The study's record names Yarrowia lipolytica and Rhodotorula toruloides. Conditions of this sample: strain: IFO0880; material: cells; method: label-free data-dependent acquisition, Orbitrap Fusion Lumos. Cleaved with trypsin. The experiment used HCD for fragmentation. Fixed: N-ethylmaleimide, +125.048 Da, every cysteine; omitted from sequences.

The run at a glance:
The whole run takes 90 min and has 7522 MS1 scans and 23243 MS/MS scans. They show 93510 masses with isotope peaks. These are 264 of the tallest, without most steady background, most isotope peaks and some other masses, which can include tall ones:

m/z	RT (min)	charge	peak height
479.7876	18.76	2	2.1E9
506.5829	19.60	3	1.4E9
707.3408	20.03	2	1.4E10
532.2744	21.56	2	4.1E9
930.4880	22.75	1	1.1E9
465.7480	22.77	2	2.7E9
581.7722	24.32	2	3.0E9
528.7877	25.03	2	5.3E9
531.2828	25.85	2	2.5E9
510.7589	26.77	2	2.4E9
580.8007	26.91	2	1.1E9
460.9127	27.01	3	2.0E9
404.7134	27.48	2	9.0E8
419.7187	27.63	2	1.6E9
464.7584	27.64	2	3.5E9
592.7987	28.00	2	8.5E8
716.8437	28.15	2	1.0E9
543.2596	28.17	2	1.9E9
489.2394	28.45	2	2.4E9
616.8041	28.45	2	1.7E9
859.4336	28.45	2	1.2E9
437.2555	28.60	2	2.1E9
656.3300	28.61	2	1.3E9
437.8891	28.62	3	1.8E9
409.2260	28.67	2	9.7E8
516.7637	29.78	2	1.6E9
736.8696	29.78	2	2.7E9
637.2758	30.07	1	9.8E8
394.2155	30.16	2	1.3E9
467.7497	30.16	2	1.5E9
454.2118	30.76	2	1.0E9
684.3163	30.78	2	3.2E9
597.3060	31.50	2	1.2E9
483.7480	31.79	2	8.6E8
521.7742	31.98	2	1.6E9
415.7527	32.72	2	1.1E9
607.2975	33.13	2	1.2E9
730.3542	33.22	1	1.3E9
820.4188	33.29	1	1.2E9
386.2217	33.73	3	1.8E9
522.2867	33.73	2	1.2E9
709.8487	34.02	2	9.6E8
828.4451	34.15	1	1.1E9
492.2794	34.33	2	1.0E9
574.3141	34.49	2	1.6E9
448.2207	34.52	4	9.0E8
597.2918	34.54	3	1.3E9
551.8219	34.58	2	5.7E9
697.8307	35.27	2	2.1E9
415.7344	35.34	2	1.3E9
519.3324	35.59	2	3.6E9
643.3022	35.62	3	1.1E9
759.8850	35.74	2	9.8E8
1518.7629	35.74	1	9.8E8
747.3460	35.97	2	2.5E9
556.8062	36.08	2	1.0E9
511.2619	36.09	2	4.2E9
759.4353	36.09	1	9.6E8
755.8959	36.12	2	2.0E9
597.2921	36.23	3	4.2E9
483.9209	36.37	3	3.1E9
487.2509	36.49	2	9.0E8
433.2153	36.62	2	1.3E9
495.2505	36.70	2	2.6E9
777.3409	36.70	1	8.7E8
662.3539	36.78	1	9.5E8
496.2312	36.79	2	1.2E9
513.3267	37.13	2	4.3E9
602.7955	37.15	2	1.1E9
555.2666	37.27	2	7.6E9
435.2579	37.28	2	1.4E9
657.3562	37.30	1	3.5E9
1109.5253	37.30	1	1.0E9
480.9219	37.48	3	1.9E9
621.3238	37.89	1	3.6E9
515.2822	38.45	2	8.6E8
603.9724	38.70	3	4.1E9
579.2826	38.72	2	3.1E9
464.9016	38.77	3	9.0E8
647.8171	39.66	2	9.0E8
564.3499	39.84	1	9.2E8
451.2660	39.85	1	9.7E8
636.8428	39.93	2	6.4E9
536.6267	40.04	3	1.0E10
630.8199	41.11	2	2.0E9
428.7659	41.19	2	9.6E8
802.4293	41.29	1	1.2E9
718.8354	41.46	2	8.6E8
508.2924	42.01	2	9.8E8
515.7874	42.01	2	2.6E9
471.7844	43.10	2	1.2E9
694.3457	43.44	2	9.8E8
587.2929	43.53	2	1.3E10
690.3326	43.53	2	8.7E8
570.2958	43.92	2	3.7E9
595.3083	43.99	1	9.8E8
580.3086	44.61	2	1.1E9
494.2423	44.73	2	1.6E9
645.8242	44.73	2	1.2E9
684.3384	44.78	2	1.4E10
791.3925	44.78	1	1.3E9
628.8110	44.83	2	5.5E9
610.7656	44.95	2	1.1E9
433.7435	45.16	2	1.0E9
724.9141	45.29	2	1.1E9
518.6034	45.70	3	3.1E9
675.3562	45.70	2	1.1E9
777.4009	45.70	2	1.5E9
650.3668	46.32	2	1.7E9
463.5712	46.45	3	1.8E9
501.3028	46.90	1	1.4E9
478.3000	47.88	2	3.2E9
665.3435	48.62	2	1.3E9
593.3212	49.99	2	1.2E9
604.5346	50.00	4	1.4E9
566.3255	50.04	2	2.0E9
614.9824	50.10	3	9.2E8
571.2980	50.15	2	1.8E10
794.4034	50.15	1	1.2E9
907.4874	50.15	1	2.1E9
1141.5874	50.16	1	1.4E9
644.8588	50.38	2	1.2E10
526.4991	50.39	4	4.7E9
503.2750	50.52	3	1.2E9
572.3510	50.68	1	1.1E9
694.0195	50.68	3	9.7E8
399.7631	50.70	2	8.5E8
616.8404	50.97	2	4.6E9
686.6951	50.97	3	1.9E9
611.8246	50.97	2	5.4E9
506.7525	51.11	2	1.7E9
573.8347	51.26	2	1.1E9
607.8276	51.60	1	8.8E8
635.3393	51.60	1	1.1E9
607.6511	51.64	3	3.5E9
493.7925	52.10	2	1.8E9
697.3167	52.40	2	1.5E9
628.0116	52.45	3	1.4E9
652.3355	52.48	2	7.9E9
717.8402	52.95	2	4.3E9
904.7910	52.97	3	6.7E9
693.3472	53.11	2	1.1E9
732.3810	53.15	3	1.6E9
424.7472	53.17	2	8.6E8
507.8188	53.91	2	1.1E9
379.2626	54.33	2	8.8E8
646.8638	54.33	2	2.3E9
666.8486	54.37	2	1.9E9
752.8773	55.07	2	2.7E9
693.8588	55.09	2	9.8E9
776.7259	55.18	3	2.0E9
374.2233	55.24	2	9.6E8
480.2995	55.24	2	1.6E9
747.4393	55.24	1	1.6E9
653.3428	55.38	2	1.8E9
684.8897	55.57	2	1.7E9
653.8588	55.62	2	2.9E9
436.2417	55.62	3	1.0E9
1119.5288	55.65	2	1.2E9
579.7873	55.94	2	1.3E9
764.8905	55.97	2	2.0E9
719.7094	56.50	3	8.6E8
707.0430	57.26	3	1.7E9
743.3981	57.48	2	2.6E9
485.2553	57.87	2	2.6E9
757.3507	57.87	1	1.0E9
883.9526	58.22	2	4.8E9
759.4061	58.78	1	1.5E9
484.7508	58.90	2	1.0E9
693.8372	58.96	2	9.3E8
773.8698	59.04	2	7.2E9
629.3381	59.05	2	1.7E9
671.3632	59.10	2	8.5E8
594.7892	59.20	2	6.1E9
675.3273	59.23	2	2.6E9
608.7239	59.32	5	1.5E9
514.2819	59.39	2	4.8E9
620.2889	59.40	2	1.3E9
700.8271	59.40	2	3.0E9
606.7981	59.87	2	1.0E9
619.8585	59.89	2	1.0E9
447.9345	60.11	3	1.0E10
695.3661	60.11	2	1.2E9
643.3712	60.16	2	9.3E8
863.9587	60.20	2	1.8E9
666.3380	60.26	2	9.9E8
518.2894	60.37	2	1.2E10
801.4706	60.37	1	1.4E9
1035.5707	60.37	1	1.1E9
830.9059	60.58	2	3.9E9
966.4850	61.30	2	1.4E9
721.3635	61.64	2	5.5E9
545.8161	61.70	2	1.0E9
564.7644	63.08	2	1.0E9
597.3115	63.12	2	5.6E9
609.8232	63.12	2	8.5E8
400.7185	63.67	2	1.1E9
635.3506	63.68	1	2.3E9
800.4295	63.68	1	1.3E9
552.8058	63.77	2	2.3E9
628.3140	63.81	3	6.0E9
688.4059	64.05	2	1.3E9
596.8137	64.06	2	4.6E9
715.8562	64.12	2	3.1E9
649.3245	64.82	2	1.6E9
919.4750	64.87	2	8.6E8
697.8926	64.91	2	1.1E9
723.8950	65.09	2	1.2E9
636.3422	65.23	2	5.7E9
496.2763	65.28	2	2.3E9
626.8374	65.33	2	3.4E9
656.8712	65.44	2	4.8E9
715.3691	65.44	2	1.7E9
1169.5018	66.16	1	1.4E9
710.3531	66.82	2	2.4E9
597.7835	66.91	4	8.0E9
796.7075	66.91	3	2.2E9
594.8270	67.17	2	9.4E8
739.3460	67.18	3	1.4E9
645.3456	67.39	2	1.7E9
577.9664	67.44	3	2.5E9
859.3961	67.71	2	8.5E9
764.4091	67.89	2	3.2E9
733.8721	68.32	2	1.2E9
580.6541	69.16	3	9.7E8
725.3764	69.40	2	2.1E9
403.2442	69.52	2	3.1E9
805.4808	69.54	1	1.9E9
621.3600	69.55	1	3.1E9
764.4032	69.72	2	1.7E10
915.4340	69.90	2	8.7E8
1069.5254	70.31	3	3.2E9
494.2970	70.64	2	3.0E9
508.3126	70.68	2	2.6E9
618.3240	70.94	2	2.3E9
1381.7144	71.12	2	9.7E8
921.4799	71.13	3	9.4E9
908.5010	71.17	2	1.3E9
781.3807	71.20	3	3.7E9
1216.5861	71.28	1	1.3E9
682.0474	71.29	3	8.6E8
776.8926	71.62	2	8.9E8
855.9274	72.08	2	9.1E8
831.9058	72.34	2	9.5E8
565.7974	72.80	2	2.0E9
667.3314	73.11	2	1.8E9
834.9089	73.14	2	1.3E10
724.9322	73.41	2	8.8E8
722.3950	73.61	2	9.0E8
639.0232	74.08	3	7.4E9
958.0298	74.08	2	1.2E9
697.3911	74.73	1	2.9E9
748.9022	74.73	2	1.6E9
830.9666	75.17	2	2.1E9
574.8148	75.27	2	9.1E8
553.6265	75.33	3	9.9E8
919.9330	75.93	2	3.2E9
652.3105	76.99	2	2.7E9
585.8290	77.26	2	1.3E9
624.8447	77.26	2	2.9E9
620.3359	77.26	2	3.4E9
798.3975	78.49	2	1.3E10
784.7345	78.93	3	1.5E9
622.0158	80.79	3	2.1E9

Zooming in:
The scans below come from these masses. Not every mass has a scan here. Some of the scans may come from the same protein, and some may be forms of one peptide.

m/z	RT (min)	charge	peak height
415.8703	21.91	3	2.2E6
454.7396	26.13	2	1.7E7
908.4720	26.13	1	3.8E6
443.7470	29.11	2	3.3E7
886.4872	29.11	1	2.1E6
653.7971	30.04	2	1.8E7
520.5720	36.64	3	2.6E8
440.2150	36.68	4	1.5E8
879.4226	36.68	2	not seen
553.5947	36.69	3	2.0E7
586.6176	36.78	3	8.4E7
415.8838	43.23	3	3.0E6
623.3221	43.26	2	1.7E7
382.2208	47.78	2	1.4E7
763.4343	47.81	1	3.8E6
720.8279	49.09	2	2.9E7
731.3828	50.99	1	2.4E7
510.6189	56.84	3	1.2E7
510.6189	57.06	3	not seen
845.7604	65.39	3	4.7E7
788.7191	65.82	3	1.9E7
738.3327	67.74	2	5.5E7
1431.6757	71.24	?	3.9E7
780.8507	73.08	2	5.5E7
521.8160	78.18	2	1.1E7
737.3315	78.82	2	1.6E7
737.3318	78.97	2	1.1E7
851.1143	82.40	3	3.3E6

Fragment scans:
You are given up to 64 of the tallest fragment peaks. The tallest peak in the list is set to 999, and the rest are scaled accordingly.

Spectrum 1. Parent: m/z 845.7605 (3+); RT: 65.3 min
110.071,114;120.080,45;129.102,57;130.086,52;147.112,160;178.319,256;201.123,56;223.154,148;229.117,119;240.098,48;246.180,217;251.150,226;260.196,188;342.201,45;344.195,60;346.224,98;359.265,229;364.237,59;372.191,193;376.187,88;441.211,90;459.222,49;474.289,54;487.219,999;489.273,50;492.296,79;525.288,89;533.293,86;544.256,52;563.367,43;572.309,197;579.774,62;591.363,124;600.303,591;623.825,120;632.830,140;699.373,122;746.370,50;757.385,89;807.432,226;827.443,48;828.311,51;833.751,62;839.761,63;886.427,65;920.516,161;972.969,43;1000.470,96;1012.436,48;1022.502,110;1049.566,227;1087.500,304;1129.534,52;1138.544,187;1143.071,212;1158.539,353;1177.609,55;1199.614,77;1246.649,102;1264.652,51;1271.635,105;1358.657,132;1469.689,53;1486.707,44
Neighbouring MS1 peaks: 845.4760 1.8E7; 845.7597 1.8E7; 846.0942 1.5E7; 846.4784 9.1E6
Ranked matches:
* HLLQVSELEQSLASNESHGTDLK, probability 0.99
Protein: BY PROTMAP: gi|342319034|gb|EGU10986.1| Vacuolar protein sorting-associated protein 45 [Rhodotorula glutinis ATCC 204091] (FGENESH: predicted gene_14.73, A0A0K3CPN8)
Annotation: 110.07 -> immonium H, 129.10 -> y1-H2O, 130.09 -> y1-NH3, 147.11 -> y1, 201.12 -> internal SL, 223.15 -> a2, 229.12 -> internal DL, 251.15 -> b2, 260.20 -> y2, 346.22 -> b3-H2O, 364.24 -> b3, 474.29 -> b4-H2O, 492.30 -> b4, 525.29 -> b9++, 533.29 -> y5, 544.26 -> y10++, 563.37 -> a5, 579.77 -> y11++, 591.36 -> b5, 623.83 -> b11-H2O++, 632.83 -> b11++, 757.39 -> y7, 807.43 -> b7, 839.76 -> precursor-H2O+++, 886.43 -> y8, 920.52 -> b8, 972.97 -> y18++, 1000.47 -> y9, 1022.50 -> y19++, 1049.57 -> b9, 1087.50 -> y10, 1129.53 -> b21-H2O++, 1138.54 -> b21++, 1143.07 -> y21++, 1158.54 -> y11, 1177.61 -> b10, 1199.61 -> y22++, 1246.65 -> b11-H2O, 1264.65 -> b11, 1271.64 -> y12, 1358.66 -> y13, 1469.69 -> y14-NH3, 1486.71 -> y14

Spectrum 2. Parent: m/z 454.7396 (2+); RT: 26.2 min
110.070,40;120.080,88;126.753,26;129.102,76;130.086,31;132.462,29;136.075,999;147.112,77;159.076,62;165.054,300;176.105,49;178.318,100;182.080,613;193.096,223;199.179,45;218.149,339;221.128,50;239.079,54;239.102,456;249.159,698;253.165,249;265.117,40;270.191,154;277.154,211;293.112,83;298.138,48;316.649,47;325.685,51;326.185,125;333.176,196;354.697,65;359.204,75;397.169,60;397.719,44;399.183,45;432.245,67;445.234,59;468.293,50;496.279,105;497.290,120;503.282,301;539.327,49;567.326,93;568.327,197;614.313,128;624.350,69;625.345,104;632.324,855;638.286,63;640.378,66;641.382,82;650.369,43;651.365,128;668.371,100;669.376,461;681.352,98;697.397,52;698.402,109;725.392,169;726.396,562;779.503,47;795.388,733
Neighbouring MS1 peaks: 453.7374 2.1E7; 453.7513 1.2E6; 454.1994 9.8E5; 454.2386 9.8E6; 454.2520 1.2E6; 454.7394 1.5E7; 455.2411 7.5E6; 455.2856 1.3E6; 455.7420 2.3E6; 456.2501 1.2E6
Ranked matches:
* IYEAVDAK, probability 0.99
Protein: PRP1 splicing factor, N-terminal-domain containing protein (FGENESH: predicted gene_11.152, A0A0K3CMW4)
Annotation: 129.10 -> y1-H2O, 130.09 -> y1-NH3, 136.08 -> immonium Y, 147.11 -> y1, 218.15 -> y2, 249.16 -> a2, 265.12 -> internal YE-CO, 277.15 -> b2, 293.11 -> internal YE, 333.18 -> y3, 432.25 -> y4, 503.28 -> y5, 614.31 -> y6-H2O, 632.32 -> y6, 795.39 -> y7

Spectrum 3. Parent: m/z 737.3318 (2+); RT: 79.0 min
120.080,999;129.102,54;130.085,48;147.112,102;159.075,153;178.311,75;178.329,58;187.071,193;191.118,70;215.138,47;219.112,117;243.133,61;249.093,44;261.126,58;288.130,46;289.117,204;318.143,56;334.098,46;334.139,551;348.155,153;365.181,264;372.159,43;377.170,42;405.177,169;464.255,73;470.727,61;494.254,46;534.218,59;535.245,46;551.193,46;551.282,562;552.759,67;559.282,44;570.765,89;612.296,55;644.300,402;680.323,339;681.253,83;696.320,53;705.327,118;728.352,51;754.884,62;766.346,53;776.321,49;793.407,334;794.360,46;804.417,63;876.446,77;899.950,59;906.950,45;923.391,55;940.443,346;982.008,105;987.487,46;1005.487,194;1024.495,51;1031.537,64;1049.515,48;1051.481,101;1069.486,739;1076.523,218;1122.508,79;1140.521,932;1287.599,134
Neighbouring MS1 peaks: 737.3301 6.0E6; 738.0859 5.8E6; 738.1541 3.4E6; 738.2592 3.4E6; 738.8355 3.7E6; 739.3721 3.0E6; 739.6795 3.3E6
Ranked matches:
* DAFAEM(ox)LESVW(diox)K, probability 0.90
Protein: HAD-like domain-containing protein (FGENESH: predicted gene_16.98, A0A0K3CV83)
Annotation: 120.08 -> immonium F, 129.10 -> y1-H2O, 130.09 -> y1-NH3, 147.11 -> y1, 159.08 -> a2, 187.07 -> b2, 191.12 -> internal AF-CO, 215.14 -> internal LE-CO, 219.11 -> internal AF, 243.13 -> internal LE, 261.13 -> internal M(ox)L, 318.14 -> internal VW(diox), 334.14 -> b3, 348.16 -> y2-NH3, 365.18 -> y2, 405.18 -> b4, 470.73 -> y7++, 534.22 -> b5, 535.25 -> y8++, 551.28 -> y4, 570.77 -> y9++, 612.30 -> y10-CH4SO++, 644.30 -> y10++, 680.32 -> y5, 681.25 -> b6, 705.33 -> precursor-CH4SO++, 776.32 -> b7-H2O, 793.41 -> y6, 876.45 -> y7-CH4SO, 940.44 -> y7, 1005.49 -> y8-CH4SO, 1051.48 -> y8-H2O, 1069.49 -> y8, 1076.52 -> y9-CH4SO, 1122.51 -> y9-H2O, 1140.52 -> y9, 1287.60 -> y10

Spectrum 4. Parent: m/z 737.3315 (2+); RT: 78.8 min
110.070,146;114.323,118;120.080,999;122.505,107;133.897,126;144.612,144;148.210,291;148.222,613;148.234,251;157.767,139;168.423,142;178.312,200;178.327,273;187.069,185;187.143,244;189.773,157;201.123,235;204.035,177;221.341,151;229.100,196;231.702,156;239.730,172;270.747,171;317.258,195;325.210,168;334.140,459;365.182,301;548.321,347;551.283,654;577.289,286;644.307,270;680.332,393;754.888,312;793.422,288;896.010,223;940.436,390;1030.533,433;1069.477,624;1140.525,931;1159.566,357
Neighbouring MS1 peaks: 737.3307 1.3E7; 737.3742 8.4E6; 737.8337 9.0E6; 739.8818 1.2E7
The same precursor as scan 3 and at about the same time. The peaks in common include scan 3's y2, y4, y5, y6, y7, y8, y9 and y10++.
Ranked matches:
* DAFAEM(ox)LESVW(diox)K, probability 0.90
Protein: HAD-like domain-containing protein (FGENESH: predicted gene_16.98, A0A0K3CV83)
Annotation: 120.08 -> immonium F, 187.07 -> b2, 334.14 -> b3, 365.18 -> y2, 551.28 -> y4, 644.31 -> y10++, 680.33 -> y5, 793.42 -> y6, 940.44 -> y7, 1069.48 -> y8, 1140.53 -> y9

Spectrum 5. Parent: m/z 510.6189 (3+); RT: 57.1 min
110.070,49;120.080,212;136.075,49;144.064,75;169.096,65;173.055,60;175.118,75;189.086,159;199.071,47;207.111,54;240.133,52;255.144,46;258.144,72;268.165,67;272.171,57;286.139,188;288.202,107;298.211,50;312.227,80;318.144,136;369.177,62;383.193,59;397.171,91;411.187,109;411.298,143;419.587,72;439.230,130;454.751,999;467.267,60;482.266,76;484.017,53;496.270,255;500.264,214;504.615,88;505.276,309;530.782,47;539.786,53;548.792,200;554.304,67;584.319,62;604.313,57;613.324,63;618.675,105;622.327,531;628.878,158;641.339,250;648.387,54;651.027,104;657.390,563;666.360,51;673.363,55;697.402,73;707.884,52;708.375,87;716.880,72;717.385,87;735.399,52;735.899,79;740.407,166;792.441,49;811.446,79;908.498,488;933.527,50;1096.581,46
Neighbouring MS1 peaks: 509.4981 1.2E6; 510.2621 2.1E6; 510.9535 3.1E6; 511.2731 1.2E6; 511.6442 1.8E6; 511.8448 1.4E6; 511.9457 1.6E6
Ranked matches:
* DTGPLLHVLVGHGSK, probability 0.90
Protein: BY PROTMAP: gi|472587646|gb|EMS25142.1| catabolite degradation protein [Rhodosporidium toruloides NP11] gi|647398702|emb|CDR42863.1| RHTO0S07e04896g1_1 [Rhodosporidium toruloides] (FGENESH: predicted gene_7.133, A0A0K3CH17)
Annotation: 110.07 -> immonium H, 189.09 -> a2, 199.07 -> b2-H2O, 419.59 -> y12+++, 467.27 -> y9++, 504.62 -> precursor-H2O+++, 584.32 -> y6, 628.88 -> y12++, 648.39 -> y13-H2O++, 657.39 -> y13++, 697.40 -> y7, 933.53 -> y9

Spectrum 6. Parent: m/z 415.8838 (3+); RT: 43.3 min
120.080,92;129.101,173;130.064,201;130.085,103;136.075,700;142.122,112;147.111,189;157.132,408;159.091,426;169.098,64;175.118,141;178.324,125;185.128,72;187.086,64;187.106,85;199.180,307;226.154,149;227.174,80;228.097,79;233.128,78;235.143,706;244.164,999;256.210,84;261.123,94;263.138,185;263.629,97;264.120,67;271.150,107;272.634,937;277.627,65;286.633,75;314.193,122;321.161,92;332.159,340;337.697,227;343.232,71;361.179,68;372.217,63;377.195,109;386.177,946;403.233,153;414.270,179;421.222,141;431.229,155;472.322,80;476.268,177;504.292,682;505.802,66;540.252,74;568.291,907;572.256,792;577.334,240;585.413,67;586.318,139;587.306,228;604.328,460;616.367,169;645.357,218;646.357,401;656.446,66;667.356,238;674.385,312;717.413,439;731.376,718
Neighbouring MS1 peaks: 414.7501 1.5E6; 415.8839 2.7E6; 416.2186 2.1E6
Ranked matches:
* RNDWPYAVPK, probability 0.99
Protein: BY PROTMAP: gi|342319034|gb|EGU10986.1| Vacuolar protein sorting-associated protein 45 [Rhodotorula glutinis ATCC 204091] (FGENESH: predicted gene_14.73, A0A0K3CPN8)
Annotation: 129.10 -> y1-H2O, 130.09 -> y1-NH3, 136.08 -> immonium Y, 147.11 -> y1, 159.09 -> immonium W, 226.15 -> y2-H2O, 244.16 -> y2, 271.15 -> b2, 277.63 -> b4-H2O++, 286.63 -> b4++, 332.16 -> internal PYA, 337.70 -> y6++, 343.23 -> y3, 386.18 -> b3, 414.27 -> y4, 431.23 -> internal PYAV, 572.26 -> b4, 577.33 -> y5, 674.39 -> y6

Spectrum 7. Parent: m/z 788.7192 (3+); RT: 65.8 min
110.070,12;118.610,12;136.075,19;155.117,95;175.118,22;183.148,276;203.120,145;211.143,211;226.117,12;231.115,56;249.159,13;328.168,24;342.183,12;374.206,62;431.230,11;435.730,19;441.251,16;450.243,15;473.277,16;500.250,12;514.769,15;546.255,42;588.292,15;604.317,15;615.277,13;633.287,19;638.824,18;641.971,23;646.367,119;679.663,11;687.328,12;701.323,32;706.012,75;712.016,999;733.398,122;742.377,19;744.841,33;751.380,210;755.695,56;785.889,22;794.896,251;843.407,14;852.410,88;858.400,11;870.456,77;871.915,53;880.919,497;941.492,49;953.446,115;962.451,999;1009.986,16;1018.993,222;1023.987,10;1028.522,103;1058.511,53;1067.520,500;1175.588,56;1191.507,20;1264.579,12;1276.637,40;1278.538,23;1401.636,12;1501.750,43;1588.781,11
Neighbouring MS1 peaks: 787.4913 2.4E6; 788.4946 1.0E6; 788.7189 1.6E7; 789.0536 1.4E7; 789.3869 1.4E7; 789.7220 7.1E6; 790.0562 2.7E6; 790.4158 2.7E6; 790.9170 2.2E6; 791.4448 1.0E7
Ranked matches:
* VMPLYGDSPQTFSAHSPVFQR, probability 0.99
Protein: BY PROTMAP: gi|342319034|gb|EGU10986.1| Vacuolar protein sorting-associated protein 45 [Rhodotorula glutinis ATCC 204091] (FGENESH: predicted gene_14.73, A0A0K3CPN8)
Annotation: 110.07 -> immonium H, 136.08 -> immonium Y, 175.12 -> y1, 183.15 -> internal PL-CO, 203.12 -> a2, 211.14 -> internal PL, 226.12 -> internal PQ, 231.12 -> b2, 328.17 -> b3, 342.18 -> internal MPL, 374.21 -> internal PLY, 431.23 -> internal PLYG, 435.73 -> y7++, 441.25 -> b4, 450.24 -> y3, 514.77 -> y9++, 546.26 -> internal PLYGD, 604.32 -> b5, 633.29 -> internal PLYGDS, 638.82 -> y11++, 646.37 -> y5, 679.66 -> y18+++, 712.02 -> y19+++, 733.40 -> y6, 742.38 -> y13-H2O++, 751.38 -> y13++, 755.70 -> y20+++, 785.89 -> y14-H2O++, 794.90 -> y14++, 843.41 -> y15-H2O++, 852.41 -> y15++, 870.46 -> y7, 871.92 -> y16-H2O++, 880.92 -> y16++, 941.49 -> y8, 953.45 -> y17-H2O++, 962.45 -> y17++, 1009.99 -> y18-H2O++, 1018.99 -> y18++, 1028.52 -> y9, 1058.51 -> y19-H2O++, 1067.52 -> y19++, 1175.59 -> y10, 1276.64 -> y11, 1501.75 -> y13, 1588.78 -> y14

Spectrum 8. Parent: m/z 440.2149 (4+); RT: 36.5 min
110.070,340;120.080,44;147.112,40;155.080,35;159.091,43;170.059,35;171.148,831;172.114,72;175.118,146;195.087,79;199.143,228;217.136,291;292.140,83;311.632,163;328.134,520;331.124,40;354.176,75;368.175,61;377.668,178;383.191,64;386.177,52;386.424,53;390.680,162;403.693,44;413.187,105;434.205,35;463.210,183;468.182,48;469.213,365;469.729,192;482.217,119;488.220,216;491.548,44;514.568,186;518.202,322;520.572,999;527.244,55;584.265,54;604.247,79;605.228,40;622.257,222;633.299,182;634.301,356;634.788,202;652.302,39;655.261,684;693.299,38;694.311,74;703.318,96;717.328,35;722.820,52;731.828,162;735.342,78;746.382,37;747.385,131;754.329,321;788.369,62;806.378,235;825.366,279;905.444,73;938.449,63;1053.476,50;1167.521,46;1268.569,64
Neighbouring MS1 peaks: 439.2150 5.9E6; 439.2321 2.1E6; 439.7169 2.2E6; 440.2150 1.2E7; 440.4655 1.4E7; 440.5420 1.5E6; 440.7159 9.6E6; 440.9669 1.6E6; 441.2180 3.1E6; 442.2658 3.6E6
Ranked matches:
* VVPGHTNDLAVHCDR, probability 0.99
Protein: HAD-like domain-containing protein (FGENESH: predicted gene_16.98, A0A0K3CV83)
Annotation: 110.07 -> immonium H, 155.08 -> internal PG, 171.15 -> a2, 175.12 -> y1, 195.09 -> internal GH, 199.14 -> b2, 292.14 -> internal PGH, 328.13 -> y4++, 331.12 -> internal TND, 377.67 -> y5++, 390.68 -> y13++++, 413.19 -> y6++, 468.18 -> internal HTND, 469.21 -> y11+++, 469.73 -> y7++, 488.22 -> y12+++, 518.20 -> y3, 520.57 -> y13+++, 527.24 -> y8++, 584.27 -> y9++, 622.26 -> internal PGHTND, 634.79 -> y10++, 655.26 -> y4, 694.31 -> y11-H2O++, 703.32 -> y11++, 722.82 -> y12-H2O++, 731.83 -> y12++, 754.33 -> y5, 825.37 -> y6, 938.45 -> y7, 1053.48 -> y8, 1167.52 -> y9, 1268.57 -> y10

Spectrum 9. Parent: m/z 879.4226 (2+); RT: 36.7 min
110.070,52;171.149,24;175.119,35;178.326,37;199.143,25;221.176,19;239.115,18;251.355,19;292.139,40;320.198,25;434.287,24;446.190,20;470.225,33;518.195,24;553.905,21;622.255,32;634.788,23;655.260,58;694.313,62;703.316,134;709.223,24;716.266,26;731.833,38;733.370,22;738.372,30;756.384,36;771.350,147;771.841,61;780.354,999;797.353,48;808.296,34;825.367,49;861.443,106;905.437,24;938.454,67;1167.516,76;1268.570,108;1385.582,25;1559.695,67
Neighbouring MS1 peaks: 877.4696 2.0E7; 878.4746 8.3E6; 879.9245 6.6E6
Same neutral mass as scan 8, in a different charge state and at about the same time. Shared peaks include that scan's y4, y6, y7, y9, y10, y10++, y11++ and y12++.
Ranked matches:
* VVPGHTNDLAVHCDR, probability 0.99
Protein: HAD-like domain-containing protein (FGENESH: predicted gene_16.98, A0A0K3CV83)
Annotation: 110.07 -> immonium H, 171.15 -> a2, 175.12 -> y1, 199.14 -> b2, 239.12 -> internal HT, 292.14 -> internal PGH, 518.20 -> y3, 622.26 -> internal PGHTND, 634.79 -> y10++, 655.26 -> y4, 694.31 -> y11-H2O++, 703.32 -> y11++, 731.83 -> y12++, 771.35 -> y13-H2O++, 771.84 -> y13-NH3++, 780.35 -> y13++, 825.37 -> y6, 938.45 -> y7, 1167.52 -> y9, 1268.57 -> y10, 1559.70 -> y13

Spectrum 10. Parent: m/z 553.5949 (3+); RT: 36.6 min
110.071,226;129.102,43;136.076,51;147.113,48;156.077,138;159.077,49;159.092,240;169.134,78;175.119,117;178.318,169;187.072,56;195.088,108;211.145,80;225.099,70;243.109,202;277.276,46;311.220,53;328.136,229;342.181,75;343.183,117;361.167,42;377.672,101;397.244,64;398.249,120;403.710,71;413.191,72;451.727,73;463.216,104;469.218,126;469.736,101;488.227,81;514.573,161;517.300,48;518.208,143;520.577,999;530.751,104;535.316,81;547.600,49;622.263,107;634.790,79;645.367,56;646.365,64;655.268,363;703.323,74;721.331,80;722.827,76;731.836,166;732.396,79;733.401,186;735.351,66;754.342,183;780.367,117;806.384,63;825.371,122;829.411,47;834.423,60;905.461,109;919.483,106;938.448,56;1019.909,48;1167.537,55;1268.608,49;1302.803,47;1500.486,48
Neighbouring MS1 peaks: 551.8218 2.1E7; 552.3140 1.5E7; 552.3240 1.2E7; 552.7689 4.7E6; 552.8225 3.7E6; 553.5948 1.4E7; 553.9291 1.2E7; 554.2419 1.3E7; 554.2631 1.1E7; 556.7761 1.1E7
Compared with scan 8, this peptide measures about 99.07 Da lighter. The two peak together, so the shorter may have broken off the longer in the ion source. Shared peaks include that scan's y7++, y9, y10++, y11++, y11+++, y12++, y12+++ and y13+++.
Ranked matches:
* VPGHTNDLAVHCDR, probability 0.99
Protein: HAD-like domain-containing protein (FGENESH: predicted gene_16.98, A0A0K3CV83)
Annotation: 110.07 -> immonium H, 169.13 -> a2, 175.12 -> y1, 328.14 -> y4++, 361.17 -> b7++, 377.67 -> y5++, 413.19 -> y6++, 469.22 -> y11+++, 469.74 -> y7++, 488.23 -> y12+++, 518.21 -> y3, 520.58 -> y13+++, 547.60 -> precursor-H2O+++, 622.26 -> internal PGHTND, 634.79 -> y10++, 655.27 -> y4, 703.32 -> y11++, 721.33 -> b7, 722.83 -> y12-H2O++, 731.84 -> y12++, 754.34 -> y5, 780.37 -> y13++, 825.37 -> y6, 834.42 -> b8, 905.46 -> b9, 938.45 -> y7, 1167.54 -> y9

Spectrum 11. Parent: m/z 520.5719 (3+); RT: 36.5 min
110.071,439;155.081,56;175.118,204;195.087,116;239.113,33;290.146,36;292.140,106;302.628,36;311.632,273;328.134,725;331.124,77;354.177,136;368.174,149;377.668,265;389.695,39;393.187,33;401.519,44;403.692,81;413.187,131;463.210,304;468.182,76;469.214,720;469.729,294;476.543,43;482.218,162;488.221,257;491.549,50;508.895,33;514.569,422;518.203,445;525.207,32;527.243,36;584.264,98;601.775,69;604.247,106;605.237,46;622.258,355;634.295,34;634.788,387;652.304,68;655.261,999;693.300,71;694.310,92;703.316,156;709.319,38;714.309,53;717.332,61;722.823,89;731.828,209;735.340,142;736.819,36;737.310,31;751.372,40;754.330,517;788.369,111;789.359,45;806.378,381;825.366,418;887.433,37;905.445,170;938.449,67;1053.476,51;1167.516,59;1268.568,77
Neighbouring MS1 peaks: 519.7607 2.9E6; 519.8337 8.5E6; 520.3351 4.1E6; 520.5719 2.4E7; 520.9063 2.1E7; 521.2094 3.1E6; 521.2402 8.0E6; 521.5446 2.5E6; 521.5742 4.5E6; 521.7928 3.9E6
Relative to scan 10, this peptide measures about 99.07 Da lighter. The peaks in common include scan 10's y7, y7++, y9, y10++, y11++, y11+++, y12++ and y12+++. Shifted by that mass, divided by the ion's charge: that scan's b7 to 622.26 (b6 here), b7++ to 311.63 (b6++ here), b8 to 735.34 (b7 here), b9 to 806.38 (b8 here).
Ranked matches:
* PGHTNDLAVHCDR, probability 0.99
Protein: HAD-like domain-containing protein (FGENESH: predicted gene_16.98, A0A0K3CV83)
Annotation: 110.07 -> immonium H, 155.08 -> b2, 175.12 -> y1, 195.09 -> internal GH, 239.11 -> internal HT, 290.15 -> y2, 292.14 -> b3, 302.63 -> b6-H2O++, 311.63 -> b6++, 328.13 -> y4++, 331.12 -> internal TND, 368.17 -> b7++, 377.67 -> y5++, 393.19 -> b4, 403.69 -> b8++, 413.19 -> y6++, 468.18 -> internal HTND, 469.21 -> y11+++, 469.73 -> y7++, 488.22 -> y12+++, 514.57 -> precursor-H2O+++, 518.20 -> y3, 527.24 -> y8++, 584.26 -> y9++, 604.25 -> b6-H2O, 605.24 -> b6-NH3, 622.26 -> b6, 634.79 -> y10++, 655.26 -> y4, 693.30 -> b12++, 694.31 -> y11-H2O++, 703.32 -> y11++, 717.33 -> b7-H2O, 722.82 -> y12-H2O++, 731.83 -> y12++, 735.34 -> b7, 737.31 -> y5-NH3, 754.33 -> y5, 788.37 -> b8-H2O, 789.36 -> b8-NH3, 806.38 -> b8, 825.37 -> y6, 887.43 -> b9-H2O, 905.45 -> b9, 938.45 -> y7, 1053.48 -> y8, 1167.52 -> y9, 1268.57 -> y10

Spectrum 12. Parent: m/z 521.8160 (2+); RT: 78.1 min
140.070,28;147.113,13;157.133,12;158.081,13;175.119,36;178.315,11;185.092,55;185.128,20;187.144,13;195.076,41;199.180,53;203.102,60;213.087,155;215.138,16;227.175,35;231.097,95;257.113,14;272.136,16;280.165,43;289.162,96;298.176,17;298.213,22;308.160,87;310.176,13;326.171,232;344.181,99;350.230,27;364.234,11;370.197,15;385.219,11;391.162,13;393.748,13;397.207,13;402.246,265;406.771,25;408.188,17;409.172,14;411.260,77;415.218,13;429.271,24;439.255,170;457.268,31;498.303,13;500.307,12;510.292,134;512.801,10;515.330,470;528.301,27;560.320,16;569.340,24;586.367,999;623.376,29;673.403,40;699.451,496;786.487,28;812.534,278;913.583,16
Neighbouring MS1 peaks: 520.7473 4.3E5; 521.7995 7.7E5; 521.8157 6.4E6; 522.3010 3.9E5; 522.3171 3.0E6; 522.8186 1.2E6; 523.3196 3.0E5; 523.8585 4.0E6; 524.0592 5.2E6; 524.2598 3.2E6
Ranked matches:
* ETLLALLNR, probability 0.99
Protein: PRP1 splicing factor, N-terminal-domain containing protein (FGENESH: predicted gene_11.152, A0A0K3CMW4)
Annotation: 157.13 -> internal LA-CO, 175.12 -> y1, 185.13 -> internal LA, 187.14 -> internal TL-CO, 199.18 -> internal LL-CO, 203.10 -> a2, 213.09 -> b2-H2O, 215.14 -> internal TL, 227.18 -> internal LL, 231.10 -> b2, 272.14 -> y2-NH3, 289.16 -> y2, 298.21 -> internal LLA, 326.17 -> b3-H2O, 344.18 -> b3, 350.23 -> y6++, 385.22 -> y3-NH3, 402.25 -> y3, 406.77 -> y7++, 429.27 -> a4, 439.26 -> b4-H2O, 457.27 -> b4, 498.30 -> y4-NH3, 500.31 -> a5, 510.29 -> b5-H2O, 515.33 -> y4, 528.30 -> b5, 569.34 -> y5-NH3, 586.37 -> y5, 623.38 -> b6-H2O, 699.45 -> y6, 812.53 -> y7, 913.58 -> y8

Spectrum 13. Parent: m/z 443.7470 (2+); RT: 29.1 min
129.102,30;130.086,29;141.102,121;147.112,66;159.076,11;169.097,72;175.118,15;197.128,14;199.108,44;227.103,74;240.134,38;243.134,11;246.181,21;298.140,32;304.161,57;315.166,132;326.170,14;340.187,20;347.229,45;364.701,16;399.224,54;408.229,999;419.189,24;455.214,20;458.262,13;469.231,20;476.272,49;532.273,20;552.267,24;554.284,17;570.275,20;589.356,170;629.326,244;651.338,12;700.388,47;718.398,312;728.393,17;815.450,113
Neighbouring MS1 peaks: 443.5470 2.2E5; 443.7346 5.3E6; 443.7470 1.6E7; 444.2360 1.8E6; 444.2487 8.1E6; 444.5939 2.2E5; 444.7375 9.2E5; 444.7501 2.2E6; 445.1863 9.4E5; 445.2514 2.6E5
Ranked matches:
* APEIETVK, probability 0.99
Protein: mRNA 3'-end-processing protein RNA14 (FGENESH: predicted gene_1.89, A0A0K3C5W3)
Annotation: 129.10 -> y1-H2O, 130.09 -> y1-NH3, 141.10 -> a2, 147.11 -> y1, 169.10 -> b2, 199.11 -> internal PE-CO, 227.10 -> internal PE, 243.13 -> internal EI, 246.18 -> y2, 298.14 -> b3, 340.19 -> internal PEI, 347.23 -> y3, 399.22 -> y7-H2O++, 408.23 -> y7++, 458.26 -> y4-H2O, 469.23 -> internal PEIE, 476.27 -> y4, 570.28 -> internal PEIET, 589.36 -> y5, 700.39 -> y6-H2O, 718.40 -> y6, 815.45 -> y7

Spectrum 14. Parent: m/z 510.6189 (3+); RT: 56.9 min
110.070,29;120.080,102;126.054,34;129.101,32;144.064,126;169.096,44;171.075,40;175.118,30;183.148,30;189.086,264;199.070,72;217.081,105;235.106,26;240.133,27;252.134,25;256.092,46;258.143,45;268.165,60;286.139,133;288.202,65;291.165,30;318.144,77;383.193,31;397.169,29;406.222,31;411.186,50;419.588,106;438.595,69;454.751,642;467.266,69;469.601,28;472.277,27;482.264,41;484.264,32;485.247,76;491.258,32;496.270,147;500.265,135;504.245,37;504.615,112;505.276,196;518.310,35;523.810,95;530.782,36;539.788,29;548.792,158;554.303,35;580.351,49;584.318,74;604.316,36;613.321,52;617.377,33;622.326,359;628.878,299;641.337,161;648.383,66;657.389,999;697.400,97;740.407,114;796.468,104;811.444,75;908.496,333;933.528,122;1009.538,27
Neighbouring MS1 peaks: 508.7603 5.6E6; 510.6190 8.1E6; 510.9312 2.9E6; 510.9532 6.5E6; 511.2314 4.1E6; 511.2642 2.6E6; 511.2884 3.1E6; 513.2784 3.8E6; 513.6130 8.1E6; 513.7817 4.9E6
The same precursor as scan 5 and at about the same time. The peaks in common include scan 5's y6, y7, y9, y9++, y12++, y12+++ and y13++.
Ranked matches:
* DTGPLLHVLVGHGSK, probability 0.99
Protein: BY PROTMAP: gi|472587646|gb|EMS25142.1| catabolite degradation protein [Rhodosporidium toruloides NP11] gi|647398702|emb|CDR42863.1| RHTO0S07e04896g1_1 [Rhodosporidium toruloides] (FGENESH: predicted gene_7.133, A0A0K3CH17)
Annotation: 110.07 -> immonium H, 129.10 -> y1-H2O, 189.09 -> a2, 199.07 -> b2-H2O, 217.08 -> b2, 256.09 -> b3-H2O, 268.17 -> internal GPL, 291.17 -> y3, 419.59 -> y12+++, 438.60 -> y13+++, 467.27 -> y9++, 472.28 -> y14+++, 485.25 -> y5, 504.62 -> precursor-H2O+++, 523.81 -> y10++, 580.35 -> y11++, 584.32 -> y6, 628.88 -> y12++, 648.38 -> y13-H2O++, 657.39 -> y13++, 697.40 -> y7, 796.47 -> y8, 933.53 -> y9

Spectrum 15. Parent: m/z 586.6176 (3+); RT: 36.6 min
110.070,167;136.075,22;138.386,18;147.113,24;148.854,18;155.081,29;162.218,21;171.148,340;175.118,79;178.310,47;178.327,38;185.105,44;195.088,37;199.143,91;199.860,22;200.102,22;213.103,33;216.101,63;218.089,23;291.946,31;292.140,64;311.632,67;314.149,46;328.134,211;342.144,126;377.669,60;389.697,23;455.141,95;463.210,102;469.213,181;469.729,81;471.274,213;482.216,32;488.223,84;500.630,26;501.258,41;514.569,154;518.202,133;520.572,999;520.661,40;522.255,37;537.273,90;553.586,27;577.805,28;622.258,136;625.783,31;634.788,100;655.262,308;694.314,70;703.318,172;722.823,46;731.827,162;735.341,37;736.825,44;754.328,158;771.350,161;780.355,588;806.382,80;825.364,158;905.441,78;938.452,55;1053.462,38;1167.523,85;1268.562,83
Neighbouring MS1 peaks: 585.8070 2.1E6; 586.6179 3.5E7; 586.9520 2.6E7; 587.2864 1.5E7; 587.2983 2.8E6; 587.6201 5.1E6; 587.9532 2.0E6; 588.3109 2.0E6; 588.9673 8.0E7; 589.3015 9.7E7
Same neutral mass as scan 9, at another charge and at about the same time. Recurring here: that scan's y6, y7, y9, y10, y10++, y11++, y12++ and y13++.
Ranked matches:
* VVPGHTNDLAVHCDR, probability 0.99
Protein: HAD-like domain-containing protein (FGENESH: predicted gene_16.98, A0A0K3CV83)
Annotation: 110.07 -> immonium H, 155.08 -> internal PG, 171.15 -> a2, 175.12 -> y1, 195.09 -> internal GH, 199.14 -> b2, 292.14 -> internal PGH, 328.13 -> y4++, 377.67 -> y5++, 469.73 -> y7++, 488.22 -> y12+++, 518.20 -> y3, 520.57 -> y13+++, 622.26 -> internal PGHTND, 625.78 -> y10-H2O++, 634.79 -> y10++, 655.26 -> y4, 694.31 -> y11-H2O++, 703.32 -> y11++, 722.82 -> y12-H2O++, 731.83 -> y12++, 754.33 -> y5, 771.35 -> y13-H2O++, 780.36 -> y13++, 825.36 -> y6, 938.45 -> y7, 1167.52 -> y9, 1268.56 -> y10

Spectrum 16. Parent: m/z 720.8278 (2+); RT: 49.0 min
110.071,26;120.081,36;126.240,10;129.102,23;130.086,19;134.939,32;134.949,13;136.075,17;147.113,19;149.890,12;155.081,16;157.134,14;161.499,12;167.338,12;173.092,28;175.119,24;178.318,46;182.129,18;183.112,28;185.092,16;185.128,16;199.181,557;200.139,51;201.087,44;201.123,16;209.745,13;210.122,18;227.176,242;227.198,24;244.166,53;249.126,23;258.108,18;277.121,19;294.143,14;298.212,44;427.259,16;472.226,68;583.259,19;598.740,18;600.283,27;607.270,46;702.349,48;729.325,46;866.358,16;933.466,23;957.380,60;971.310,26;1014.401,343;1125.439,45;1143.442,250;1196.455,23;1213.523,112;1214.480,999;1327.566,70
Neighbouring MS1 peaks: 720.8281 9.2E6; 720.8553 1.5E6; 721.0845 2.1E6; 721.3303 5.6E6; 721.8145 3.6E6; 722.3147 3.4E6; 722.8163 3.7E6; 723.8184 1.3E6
Ranked matches:
* IIAEGCEQCPK, probability 0.99
Protein: PRP1 splicing factor, N-terminal-domain containing protein (FGENESH: predicted gene_11.152, A0A0K3CMW4)
Annotation: 129.10 -> y1-H2O, 130.09 -> y1-NH3, 147.11 -> y1, 157.13 -> internal IA-CO, 173.09 -> internal AE-CO, 185.13 -> internal IA, 199.18 -> a2, 201.09 -> internal AE, 227.18 -> b2, 244.17 -> y2, 258.11 -> internal EQ, 298.21 -> b3, 427.26 -> b4, 472.23 -> y3, 583.26 -> y4-NH3, 598.74 -> y9-H2O++, 600.28 -> y4, 729.33 -> y5, 957.38 -> y6, 1014.40 -> y7, 1125.44 -> y8-H2O, 1143.44 -> y8, 1214.48 -> y9, 1327.57 -> y10

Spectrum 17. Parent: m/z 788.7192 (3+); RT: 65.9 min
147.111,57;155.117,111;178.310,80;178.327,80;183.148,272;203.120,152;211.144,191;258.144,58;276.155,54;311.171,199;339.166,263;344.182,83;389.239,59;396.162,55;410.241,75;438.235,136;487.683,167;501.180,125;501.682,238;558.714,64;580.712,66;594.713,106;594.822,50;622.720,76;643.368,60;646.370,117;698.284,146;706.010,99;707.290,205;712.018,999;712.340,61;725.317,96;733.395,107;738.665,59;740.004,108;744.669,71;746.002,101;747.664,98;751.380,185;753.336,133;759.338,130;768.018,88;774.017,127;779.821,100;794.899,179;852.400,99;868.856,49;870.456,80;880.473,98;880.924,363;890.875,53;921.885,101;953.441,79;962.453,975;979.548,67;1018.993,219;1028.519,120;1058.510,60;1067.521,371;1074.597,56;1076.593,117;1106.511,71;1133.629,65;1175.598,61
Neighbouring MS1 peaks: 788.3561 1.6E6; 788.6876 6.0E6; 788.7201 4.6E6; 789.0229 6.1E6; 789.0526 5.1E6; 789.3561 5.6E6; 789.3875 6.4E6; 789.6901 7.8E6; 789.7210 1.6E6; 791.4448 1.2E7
The same precursor as scan 7 and at about the same time. Recurring here: that scan's y13++, y14++, y15++, y16++, y17++, y18++, y19++ and y19+++.
Ranked matches:
* VMPLYGDSPQTFSAHSPVFQR, probability 0.99
Protein: BY PROTMAP: gi|342319034|gb|EGU10986.1| Vacuolar protein sorting-associated protein 45 [Rhodotorula glutinis ATCC 204091] (FGENESH: predicted gene_14.73, A0A0K3CPN8)
Annotation: 203.12 -> a2, 646.37 -> y5, 712.02 -> y19+++, 733.40 -> y6, 751.38 -> y13++, 794.90 -> y14++, 852.40 -> y15++, 870.46 -> y7, 880.92 -> y16++, 953.44 -> y17-H2O++, 962.45 -> y17++, 1018.99 -> y18++, 1028.52 -> y9, 1058.51 -> y19-H2O++, 1067.52 -> y19++, 1175.60 -> y10

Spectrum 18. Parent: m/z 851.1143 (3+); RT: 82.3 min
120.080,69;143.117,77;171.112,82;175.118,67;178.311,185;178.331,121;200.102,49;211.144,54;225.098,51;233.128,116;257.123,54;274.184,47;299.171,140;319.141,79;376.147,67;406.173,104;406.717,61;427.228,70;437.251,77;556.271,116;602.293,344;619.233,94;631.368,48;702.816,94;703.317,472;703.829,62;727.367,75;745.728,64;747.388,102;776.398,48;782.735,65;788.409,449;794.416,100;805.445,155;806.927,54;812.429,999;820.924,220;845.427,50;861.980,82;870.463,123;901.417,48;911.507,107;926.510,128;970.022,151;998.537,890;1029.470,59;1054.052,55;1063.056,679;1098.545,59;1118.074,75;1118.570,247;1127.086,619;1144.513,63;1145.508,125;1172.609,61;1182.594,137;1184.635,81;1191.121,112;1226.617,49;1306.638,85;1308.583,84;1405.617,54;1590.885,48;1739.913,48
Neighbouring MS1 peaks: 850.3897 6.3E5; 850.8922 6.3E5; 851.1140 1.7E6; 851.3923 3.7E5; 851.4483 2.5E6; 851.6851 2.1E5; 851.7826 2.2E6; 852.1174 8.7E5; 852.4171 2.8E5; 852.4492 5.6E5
Ranked matches:
* VAQQEGSEIRPLANFVPLPVSHY, probability 0.99
Protein: Anaphase-promoting complex subunit 4 (FGENESH: predicted gene_9.238, A0A0K3CPB4)
Annotation: 120.08 -> immonium F, 143.12 -> a2, 171.11 -> b2, 200.10 -> internal AQ, 211.14 -> internal PL, 225.10 -> internal SH, 257.12 -> internal QQ, 299.17 -> b3, 319.14 -> y2, 406.17 -> y3, 406.72 -> y7++, 427.23 -> b4, 556.27 -> b5, 602.29 -> y5, 747.39 -> b14++, 794.42 -> y7-H2O, 805.45 -> y14++, 812.43 -> y7, 820.92 -> b15++, 845.43 -> precursor-NH3+++, 861.98 -> y15++, 870.46 -> b16++, 911.51 -> y8, 926.51 -> y16++, 970.02 -> y17++, 998.54 -> y18++, 1054.05 -> y19-H2O++, 1063.06 -> y19++, 1098.55 -> b10, 1118.07 -> y20-H2O++, 1118.57 -> y20-NH3++, 1127.09 -> y20++, 1172.61 -> y10, 1182.59 -> y21-NH3++, 1191.12 -> y21++, 1226.62 -> y22++, 1739.91 -> b16

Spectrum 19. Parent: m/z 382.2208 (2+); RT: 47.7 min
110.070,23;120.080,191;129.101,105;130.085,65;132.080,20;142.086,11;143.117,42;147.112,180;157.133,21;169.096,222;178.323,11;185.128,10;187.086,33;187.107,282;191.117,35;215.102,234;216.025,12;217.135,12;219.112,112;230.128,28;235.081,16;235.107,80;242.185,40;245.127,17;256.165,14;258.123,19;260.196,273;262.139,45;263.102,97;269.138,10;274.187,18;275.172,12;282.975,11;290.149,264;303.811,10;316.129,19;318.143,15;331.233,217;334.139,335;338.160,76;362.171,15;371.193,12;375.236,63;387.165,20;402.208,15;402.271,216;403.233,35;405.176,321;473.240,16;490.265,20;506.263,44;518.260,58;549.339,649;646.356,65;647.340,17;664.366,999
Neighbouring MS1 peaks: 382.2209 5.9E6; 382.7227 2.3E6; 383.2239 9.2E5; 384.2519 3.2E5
Ranked matches:
* VDFAALK, probability 0.99
Protein: Anaphase-promoting complex subunit 4 (FGENESH: predicted gene_9.238, A0A0K3CPB4)
Annotation: 120.08 -> immonium F, 129.10 -> y1-H2O, 130.09 -> y1-NH3, 147.11 -> y1, 157.13 -> internal AL-CO, 185.13 -> internal AL, 187.11 -> a2, 191.12 -> internal FA-CO, 215.10 -> b2, 219.11 -> internal FA, 235.11 -> internal DF-CO, 242.19 -> y2-H2O, 256.17 -> internal AAL, 260.20 -> y2, 263.10 -> internal DF, 275.17 -> y5++, 290.15 -> internal FAA, 331.23 -> y3, 334.14 -> internal DFA, 362.17 -> b3, 402.27 -> y4, 403.23 -> internal FAAL, 405.18 -> internal DFAA, 549.34 -> y5, 646.36 -> y6-H2O, 647.34 -> y6-NH3, 664.37 -> y6

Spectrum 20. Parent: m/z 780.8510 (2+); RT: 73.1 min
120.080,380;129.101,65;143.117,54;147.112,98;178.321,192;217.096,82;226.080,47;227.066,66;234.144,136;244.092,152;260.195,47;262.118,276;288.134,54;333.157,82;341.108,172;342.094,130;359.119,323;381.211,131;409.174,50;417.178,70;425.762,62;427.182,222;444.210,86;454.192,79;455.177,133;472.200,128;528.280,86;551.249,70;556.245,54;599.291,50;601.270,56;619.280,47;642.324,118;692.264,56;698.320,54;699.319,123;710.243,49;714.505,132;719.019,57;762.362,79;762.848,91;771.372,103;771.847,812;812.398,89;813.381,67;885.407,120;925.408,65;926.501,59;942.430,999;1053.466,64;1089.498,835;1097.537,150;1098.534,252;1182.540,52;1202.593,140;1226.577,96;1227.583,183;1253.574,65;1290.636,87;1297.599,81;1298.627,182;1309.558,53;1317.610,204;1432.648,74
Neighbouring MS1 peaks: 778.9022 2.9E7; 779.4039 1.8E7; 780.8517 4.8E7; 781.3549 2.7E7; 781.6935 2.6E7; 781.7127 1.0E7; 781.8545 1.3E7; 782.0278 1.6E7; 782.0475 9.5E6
Ranked matches:
* QDDLFGNENFFSK, probability 0.99
Protein: BY PROTMAP: gi|342319034|gb|EGU10986.1| Vacuolar protein sorting-associated protein 45 [Rhodotorula glutinis ATCC 204091] (FGENESH: predicted gene_14.73, A0A0K3CPN8)
Annotation: 120.08 -> immonium F, 129.10 -> y1-H2O, 147.11 -> y1, 226.08 -> b2-H2O, 227.07 -> b2-NH3, 234.14 -> y2, 244.09 -> b2, 262.12 -> internal NF, 341.11 -> b3-H2O, 342.09 -> b3-NH3, 359.12 -> b3, 381.21 -> y3, 444.21 -> a4, 454.19 -> b4-H2O, 455.18 -> b4-NH3, 472.20 -> b4, 528.28 -> y4, 642.32 -> y5, 771.37 -> y6, 771.85 -> precursor-H2O++, 885.41 -> y7, 925.41 -> y8-NH3, 942.43 -> y8, 1089.50 -> y9, 1202.59 -> y10, 1309.56 -> b11-H2O, 1317.61 -> y11, 1432.65 -> y12

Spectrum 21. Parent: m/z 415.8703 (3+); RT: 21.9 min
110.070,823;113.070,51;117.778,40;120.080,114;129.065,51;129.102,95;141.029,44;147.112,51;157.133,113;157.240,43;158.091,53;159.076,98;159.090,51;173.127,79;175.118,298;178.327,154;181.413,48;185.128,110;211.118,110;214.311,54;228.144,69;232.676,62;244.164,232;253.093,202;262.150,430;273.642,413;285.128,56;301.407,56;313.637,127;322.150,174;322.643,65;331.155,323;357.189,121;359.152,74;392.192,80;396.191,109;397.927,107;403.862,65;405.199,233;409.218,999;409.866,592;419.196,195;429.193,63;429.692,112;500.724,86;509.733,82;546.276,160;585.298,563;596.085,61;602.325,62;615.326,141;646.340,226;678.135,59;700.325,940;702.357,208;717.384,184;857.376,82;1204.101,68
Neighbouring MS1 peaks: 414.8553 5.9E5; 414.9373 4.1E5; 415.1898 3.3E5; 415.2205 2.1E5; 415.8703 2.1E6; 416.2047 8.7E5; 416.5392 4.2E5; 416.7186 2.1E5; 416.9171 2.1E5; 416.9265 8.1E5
Ranked matches:
* ARELDDHFSR, probability 0.99
Protein: FGENESH: predicted gene_16.17 protein (FGENESH: predicted gene_16.17, A0A0K3CRK1)
Annotation: 110.07 -> immonium H, 120.08 -> immonium F, 158.09 -> y1-NH3, 175.12 -> y1, 211.12 -> b2-NH3, 228.14 -> b2, 253.09 -> internal DH, 262.15 -> y2, 273.64 -> y4++, 322.15 -> y5-H2O++, 322.64 -> y5-NH3++, 331.16 -> y5++, 357.19 -> b3, 392.19 -> y3-NH3, 409.22 -> y3, 409.87 -> precursor-H2O+++, 419.20 -> b7++, 500.72 -> y8-H2O++, 509.73 -> y8++, 546.28 -> y4, 585.30 -> b5, 700.33 -> b6

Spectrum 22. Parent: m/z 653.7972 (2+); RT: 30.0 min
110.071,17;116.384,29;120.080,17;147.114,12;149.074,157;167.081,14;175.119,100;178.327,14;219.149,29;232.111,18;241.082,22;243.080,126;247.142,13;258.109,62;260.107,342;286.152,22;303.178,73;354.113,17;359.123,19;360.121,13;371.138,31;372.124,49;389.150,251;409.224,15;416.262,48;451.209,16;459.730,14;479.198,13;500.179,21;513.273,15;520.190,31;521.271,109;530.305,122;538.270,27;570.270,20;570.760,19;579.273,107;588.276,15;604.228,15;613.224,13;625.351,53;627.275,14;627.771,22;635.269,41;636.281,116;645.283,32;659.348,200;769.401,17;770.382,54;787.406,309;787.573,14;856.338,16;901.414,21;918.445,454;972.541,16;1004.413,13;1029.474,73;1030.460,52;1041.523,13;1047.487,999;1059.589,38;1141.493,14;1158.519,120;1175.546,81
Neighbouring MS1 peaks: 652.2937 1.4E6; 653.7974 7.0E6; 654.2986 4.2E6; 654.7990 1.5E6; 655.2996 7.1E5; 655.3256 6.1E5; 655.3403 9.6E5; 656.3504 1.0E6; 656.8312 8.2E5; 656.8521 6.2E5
Ranked matches:
* MQEMQENLQR, probability 0.99
Protein: FGENESH: predicted gene_16.17 protein (FGENESH: predicted gene_16.17, A0A0K3CRK1)
Annotation: 175.12 -> y1, 232.11 -> a2, 243.08 -> b2-NH3, 258.11 -> internal QE, 260.11 -> b2, 286.15 -> y2-NH3, 303.18 -> y2, 371.14 -> b3-H2O, 372.12 -> b3-NH3, 389.15 -> b3, 416.26 -> y3, 451.21 -> y7-NH3++, 459.73 -> y7++, 513.27 -> y4-NH3, 520.19 -> b4, 530.31 -> y4, 579.27 -> y9-H2O++, 588.28 -> y9++, 645.28 -> precursor-NH3++, 659.35 -> y5, 769.40 -> y6-H2O, 770.38 -> y6-NH3, 787.41 -> y6, 901.41 -> y7-NH3, 918.45 -> y7, 1004.41 -> b8, 1029.47 -> y8-H2O, 1030.46 -> y8-NH3, 1047.49 -> y8, 1158.52 -> y9-NH3, 1175.55 -> y9

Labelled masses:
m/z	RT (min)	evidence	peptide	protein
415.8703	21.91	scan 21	ARELDDHFSR	FGENESH: predicted gene_16.17 protein (A0A0K3CRK1)
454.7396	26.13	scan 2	IYEAVDAK	PRP1 splicing factor, N-terminal-domain containing protein (A0A0K3CMW4)
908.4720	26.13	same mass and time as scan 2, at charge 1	IYEAVDAK	PRP1 splicing factor, N-terminal-domain containing protein (A0A0K3CMW4)
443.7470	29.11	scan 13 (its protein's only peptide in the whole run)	APEIETVK	mRNA 3'-end-processing protein RNA14 (A0A0K3C5W3) (rests on one peptide)
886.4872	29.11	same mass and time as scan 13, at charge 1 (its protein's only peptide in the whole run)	APEIETVK	mRNA 3'-end-processing protein RNA14 (A0A0K3C5W3) (rests on one peptide)
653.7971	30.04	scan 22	MQEMQENLQR	FGENESH: predicted gene_16.17 protein (A0A0K3CRK1)
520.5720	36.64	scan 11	PGHTNDLAVHCDR	HAD-like domain-containing protein (A0A0K3CV83)
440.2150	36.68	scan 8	VVPGHTNDLAVHCDR	HAD-like domain-containing protein (A0A0K3CV83)
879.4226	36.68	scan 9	VVPGHTNDLAVHCDR	HAD-like domain-containing protein (A0A0K3CV83)
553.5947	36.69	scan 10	VPGHTNDLAVHCDR	HAD-like domain-containing protein (A0A0K3CV83)
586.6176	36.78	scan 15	VVPGHTNDLAVHCDR	HAD-like domain-containing protein (A0A0K3CV83)
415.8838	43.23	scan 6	RNDWPYAVPK	BY PROTMAP: gi|342319034|gb|EGU10986.1| Vacuolar protein sorting-associated protein 45 [Rhodotorula glutinis ATCC 204091] (A0A0K3CPN8)
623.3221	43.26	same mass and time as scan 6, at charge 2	RNDWPYAVPK	BY PROTMAP: gi|342319034|gb|EGU10986.1| Vacuolar protein sorting-associated protein 45 [Rhodotorula glutinis ATCC 204091] (A0A0K3CPN8)
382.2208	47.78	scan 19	VDFAALK	Anaphase-promoting complex subunit 4 (A0A0K3CPB4)
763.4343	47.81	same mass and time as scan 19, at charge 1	VDFAALK	Anaphase-promoting complex subunit 4 (A0A0K3CPB4)
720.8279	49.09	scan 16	IIAEGCEQCPK	PRP1 splicing factor, N-terminal-domain containing protein (A0A0K3CMW4)
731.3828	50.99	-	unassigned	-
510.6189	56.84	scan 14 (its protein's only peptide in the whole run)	DTGPLLHVLVGHGSK	BY PROTMAP: gi|472587646|gb|EMS25142.1| catabolite degradation protein [Rhodosporidium toruloides NP11] gi|647398702|emb|CDR42863.1| RHTO0S07e04896g1_1 [Rhodosporidium toruloides] (A0A0K3CH17) (rests on one peptide)
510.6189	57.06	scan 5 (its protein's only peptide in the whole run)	DTGPLLHVLVGHGSK	BY PROTMAP: gi|472587646|gb|EMS25142.1| catabolite degradation protein [Rhodosporidium toruloides NP11] gi|647398702|emb|CDR42863.1| RHTO0S07e04896g1_1 [Rhodosporidium toruloides] (A0A0K3CH17) (rests on one peptide)
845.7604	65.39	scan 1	HLLQVSELEQSLASNESHGTDLK	BY PROTMAP: gi|342319034|gb|EGU10986.1| Vacuolar protein sorting-associated protein 45 [Rhodotorula glutinis ATCC 204091] (A0A0K3CPN8)
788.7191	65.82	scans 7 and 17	VMPLYGDSPQTFSAHSPVFQR	BY PROTMAP: gi|342319034|gb|EGU10986.1| Vacuolar protein sorting-associated protein 45 [Rhodotorula glutinis ATCC 204091] (A0A0K3CPN8)
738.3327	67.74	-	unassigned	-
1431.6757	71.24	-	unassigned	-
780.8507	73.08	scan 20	QDDLFGNENFFSK	BY PROTMAP: gi|342319034|gb|EGU10986.1| Vacuolar protein sorting-associated protein 45 [Rhodotorula glutinis ATCC 204091] (A0A0K3CPN8)
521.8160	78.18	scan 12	ETLLALLNR	PRP1 splicing factor, N-terminal-domain containing protein (A0A0K3CMW4)
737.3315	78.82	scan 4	DAFAEM(ox)LESVW(diox)K	HAD-like domain-containing protein (A0A0K3CV83)
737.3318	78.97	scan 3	DAFAEM(ox)LESVW(diox)K	HAD-like domain-containing protein (A0A0K3CV83)
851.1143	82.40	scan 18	VAQQEGSEIRPLANFVPLPVSHY	Anaphase-promoting complex subunit 4 (A0A0K3CPB4)

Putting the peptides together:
- Scans 1, 6, 7, 17 and 20: 4 peptides of BY PROTMAP: gi|342319034|gb|EGU10986.1| Vacuolar protein sorting-associated protein 45 [Rhodotorula glutinis ATCC 204091] (FGENESH: predicted gene_14.73, A0A0K3CPN8). These scans cover residues 112-121, 412-432, 623-645 and 711-723 of its 936 residues.
- Scans 2, 12 and 16: 3 peptides of PRP1 splicing factor, N-terminal-domain containing protein (FGENESH: predicted gene_11.152, A0A0K3CMW4). These scans cover residues 88-95, 296-306 and 557-565 of its 906 residues.
- Scans 3, 4, 8, 9, 10, 11 and 15: 4 peptides of HAD-like domain-containing protein (FGENESH: predicted gene_16.98, A0A0K3CV83). These scans cover residues 58-69 and 201-215 of its 250 residues.
- Scans 18 and 19: 2 peptides of Anaphase-promoting complex subunit 4 (FGENESH: predicted gene_9.238, A0A0K3CPB4). These scans cover residues 561-583 and 873-879 of its 947 residues.
- Scans 21 and 22: 2 peptides of FGENESH: predicted gene_16.17 protein (FGENESH: predicted gene_16.17, A0A0K3CRK1). These scans cover residues 122-131 and 1344-1353 of its 1547 residues.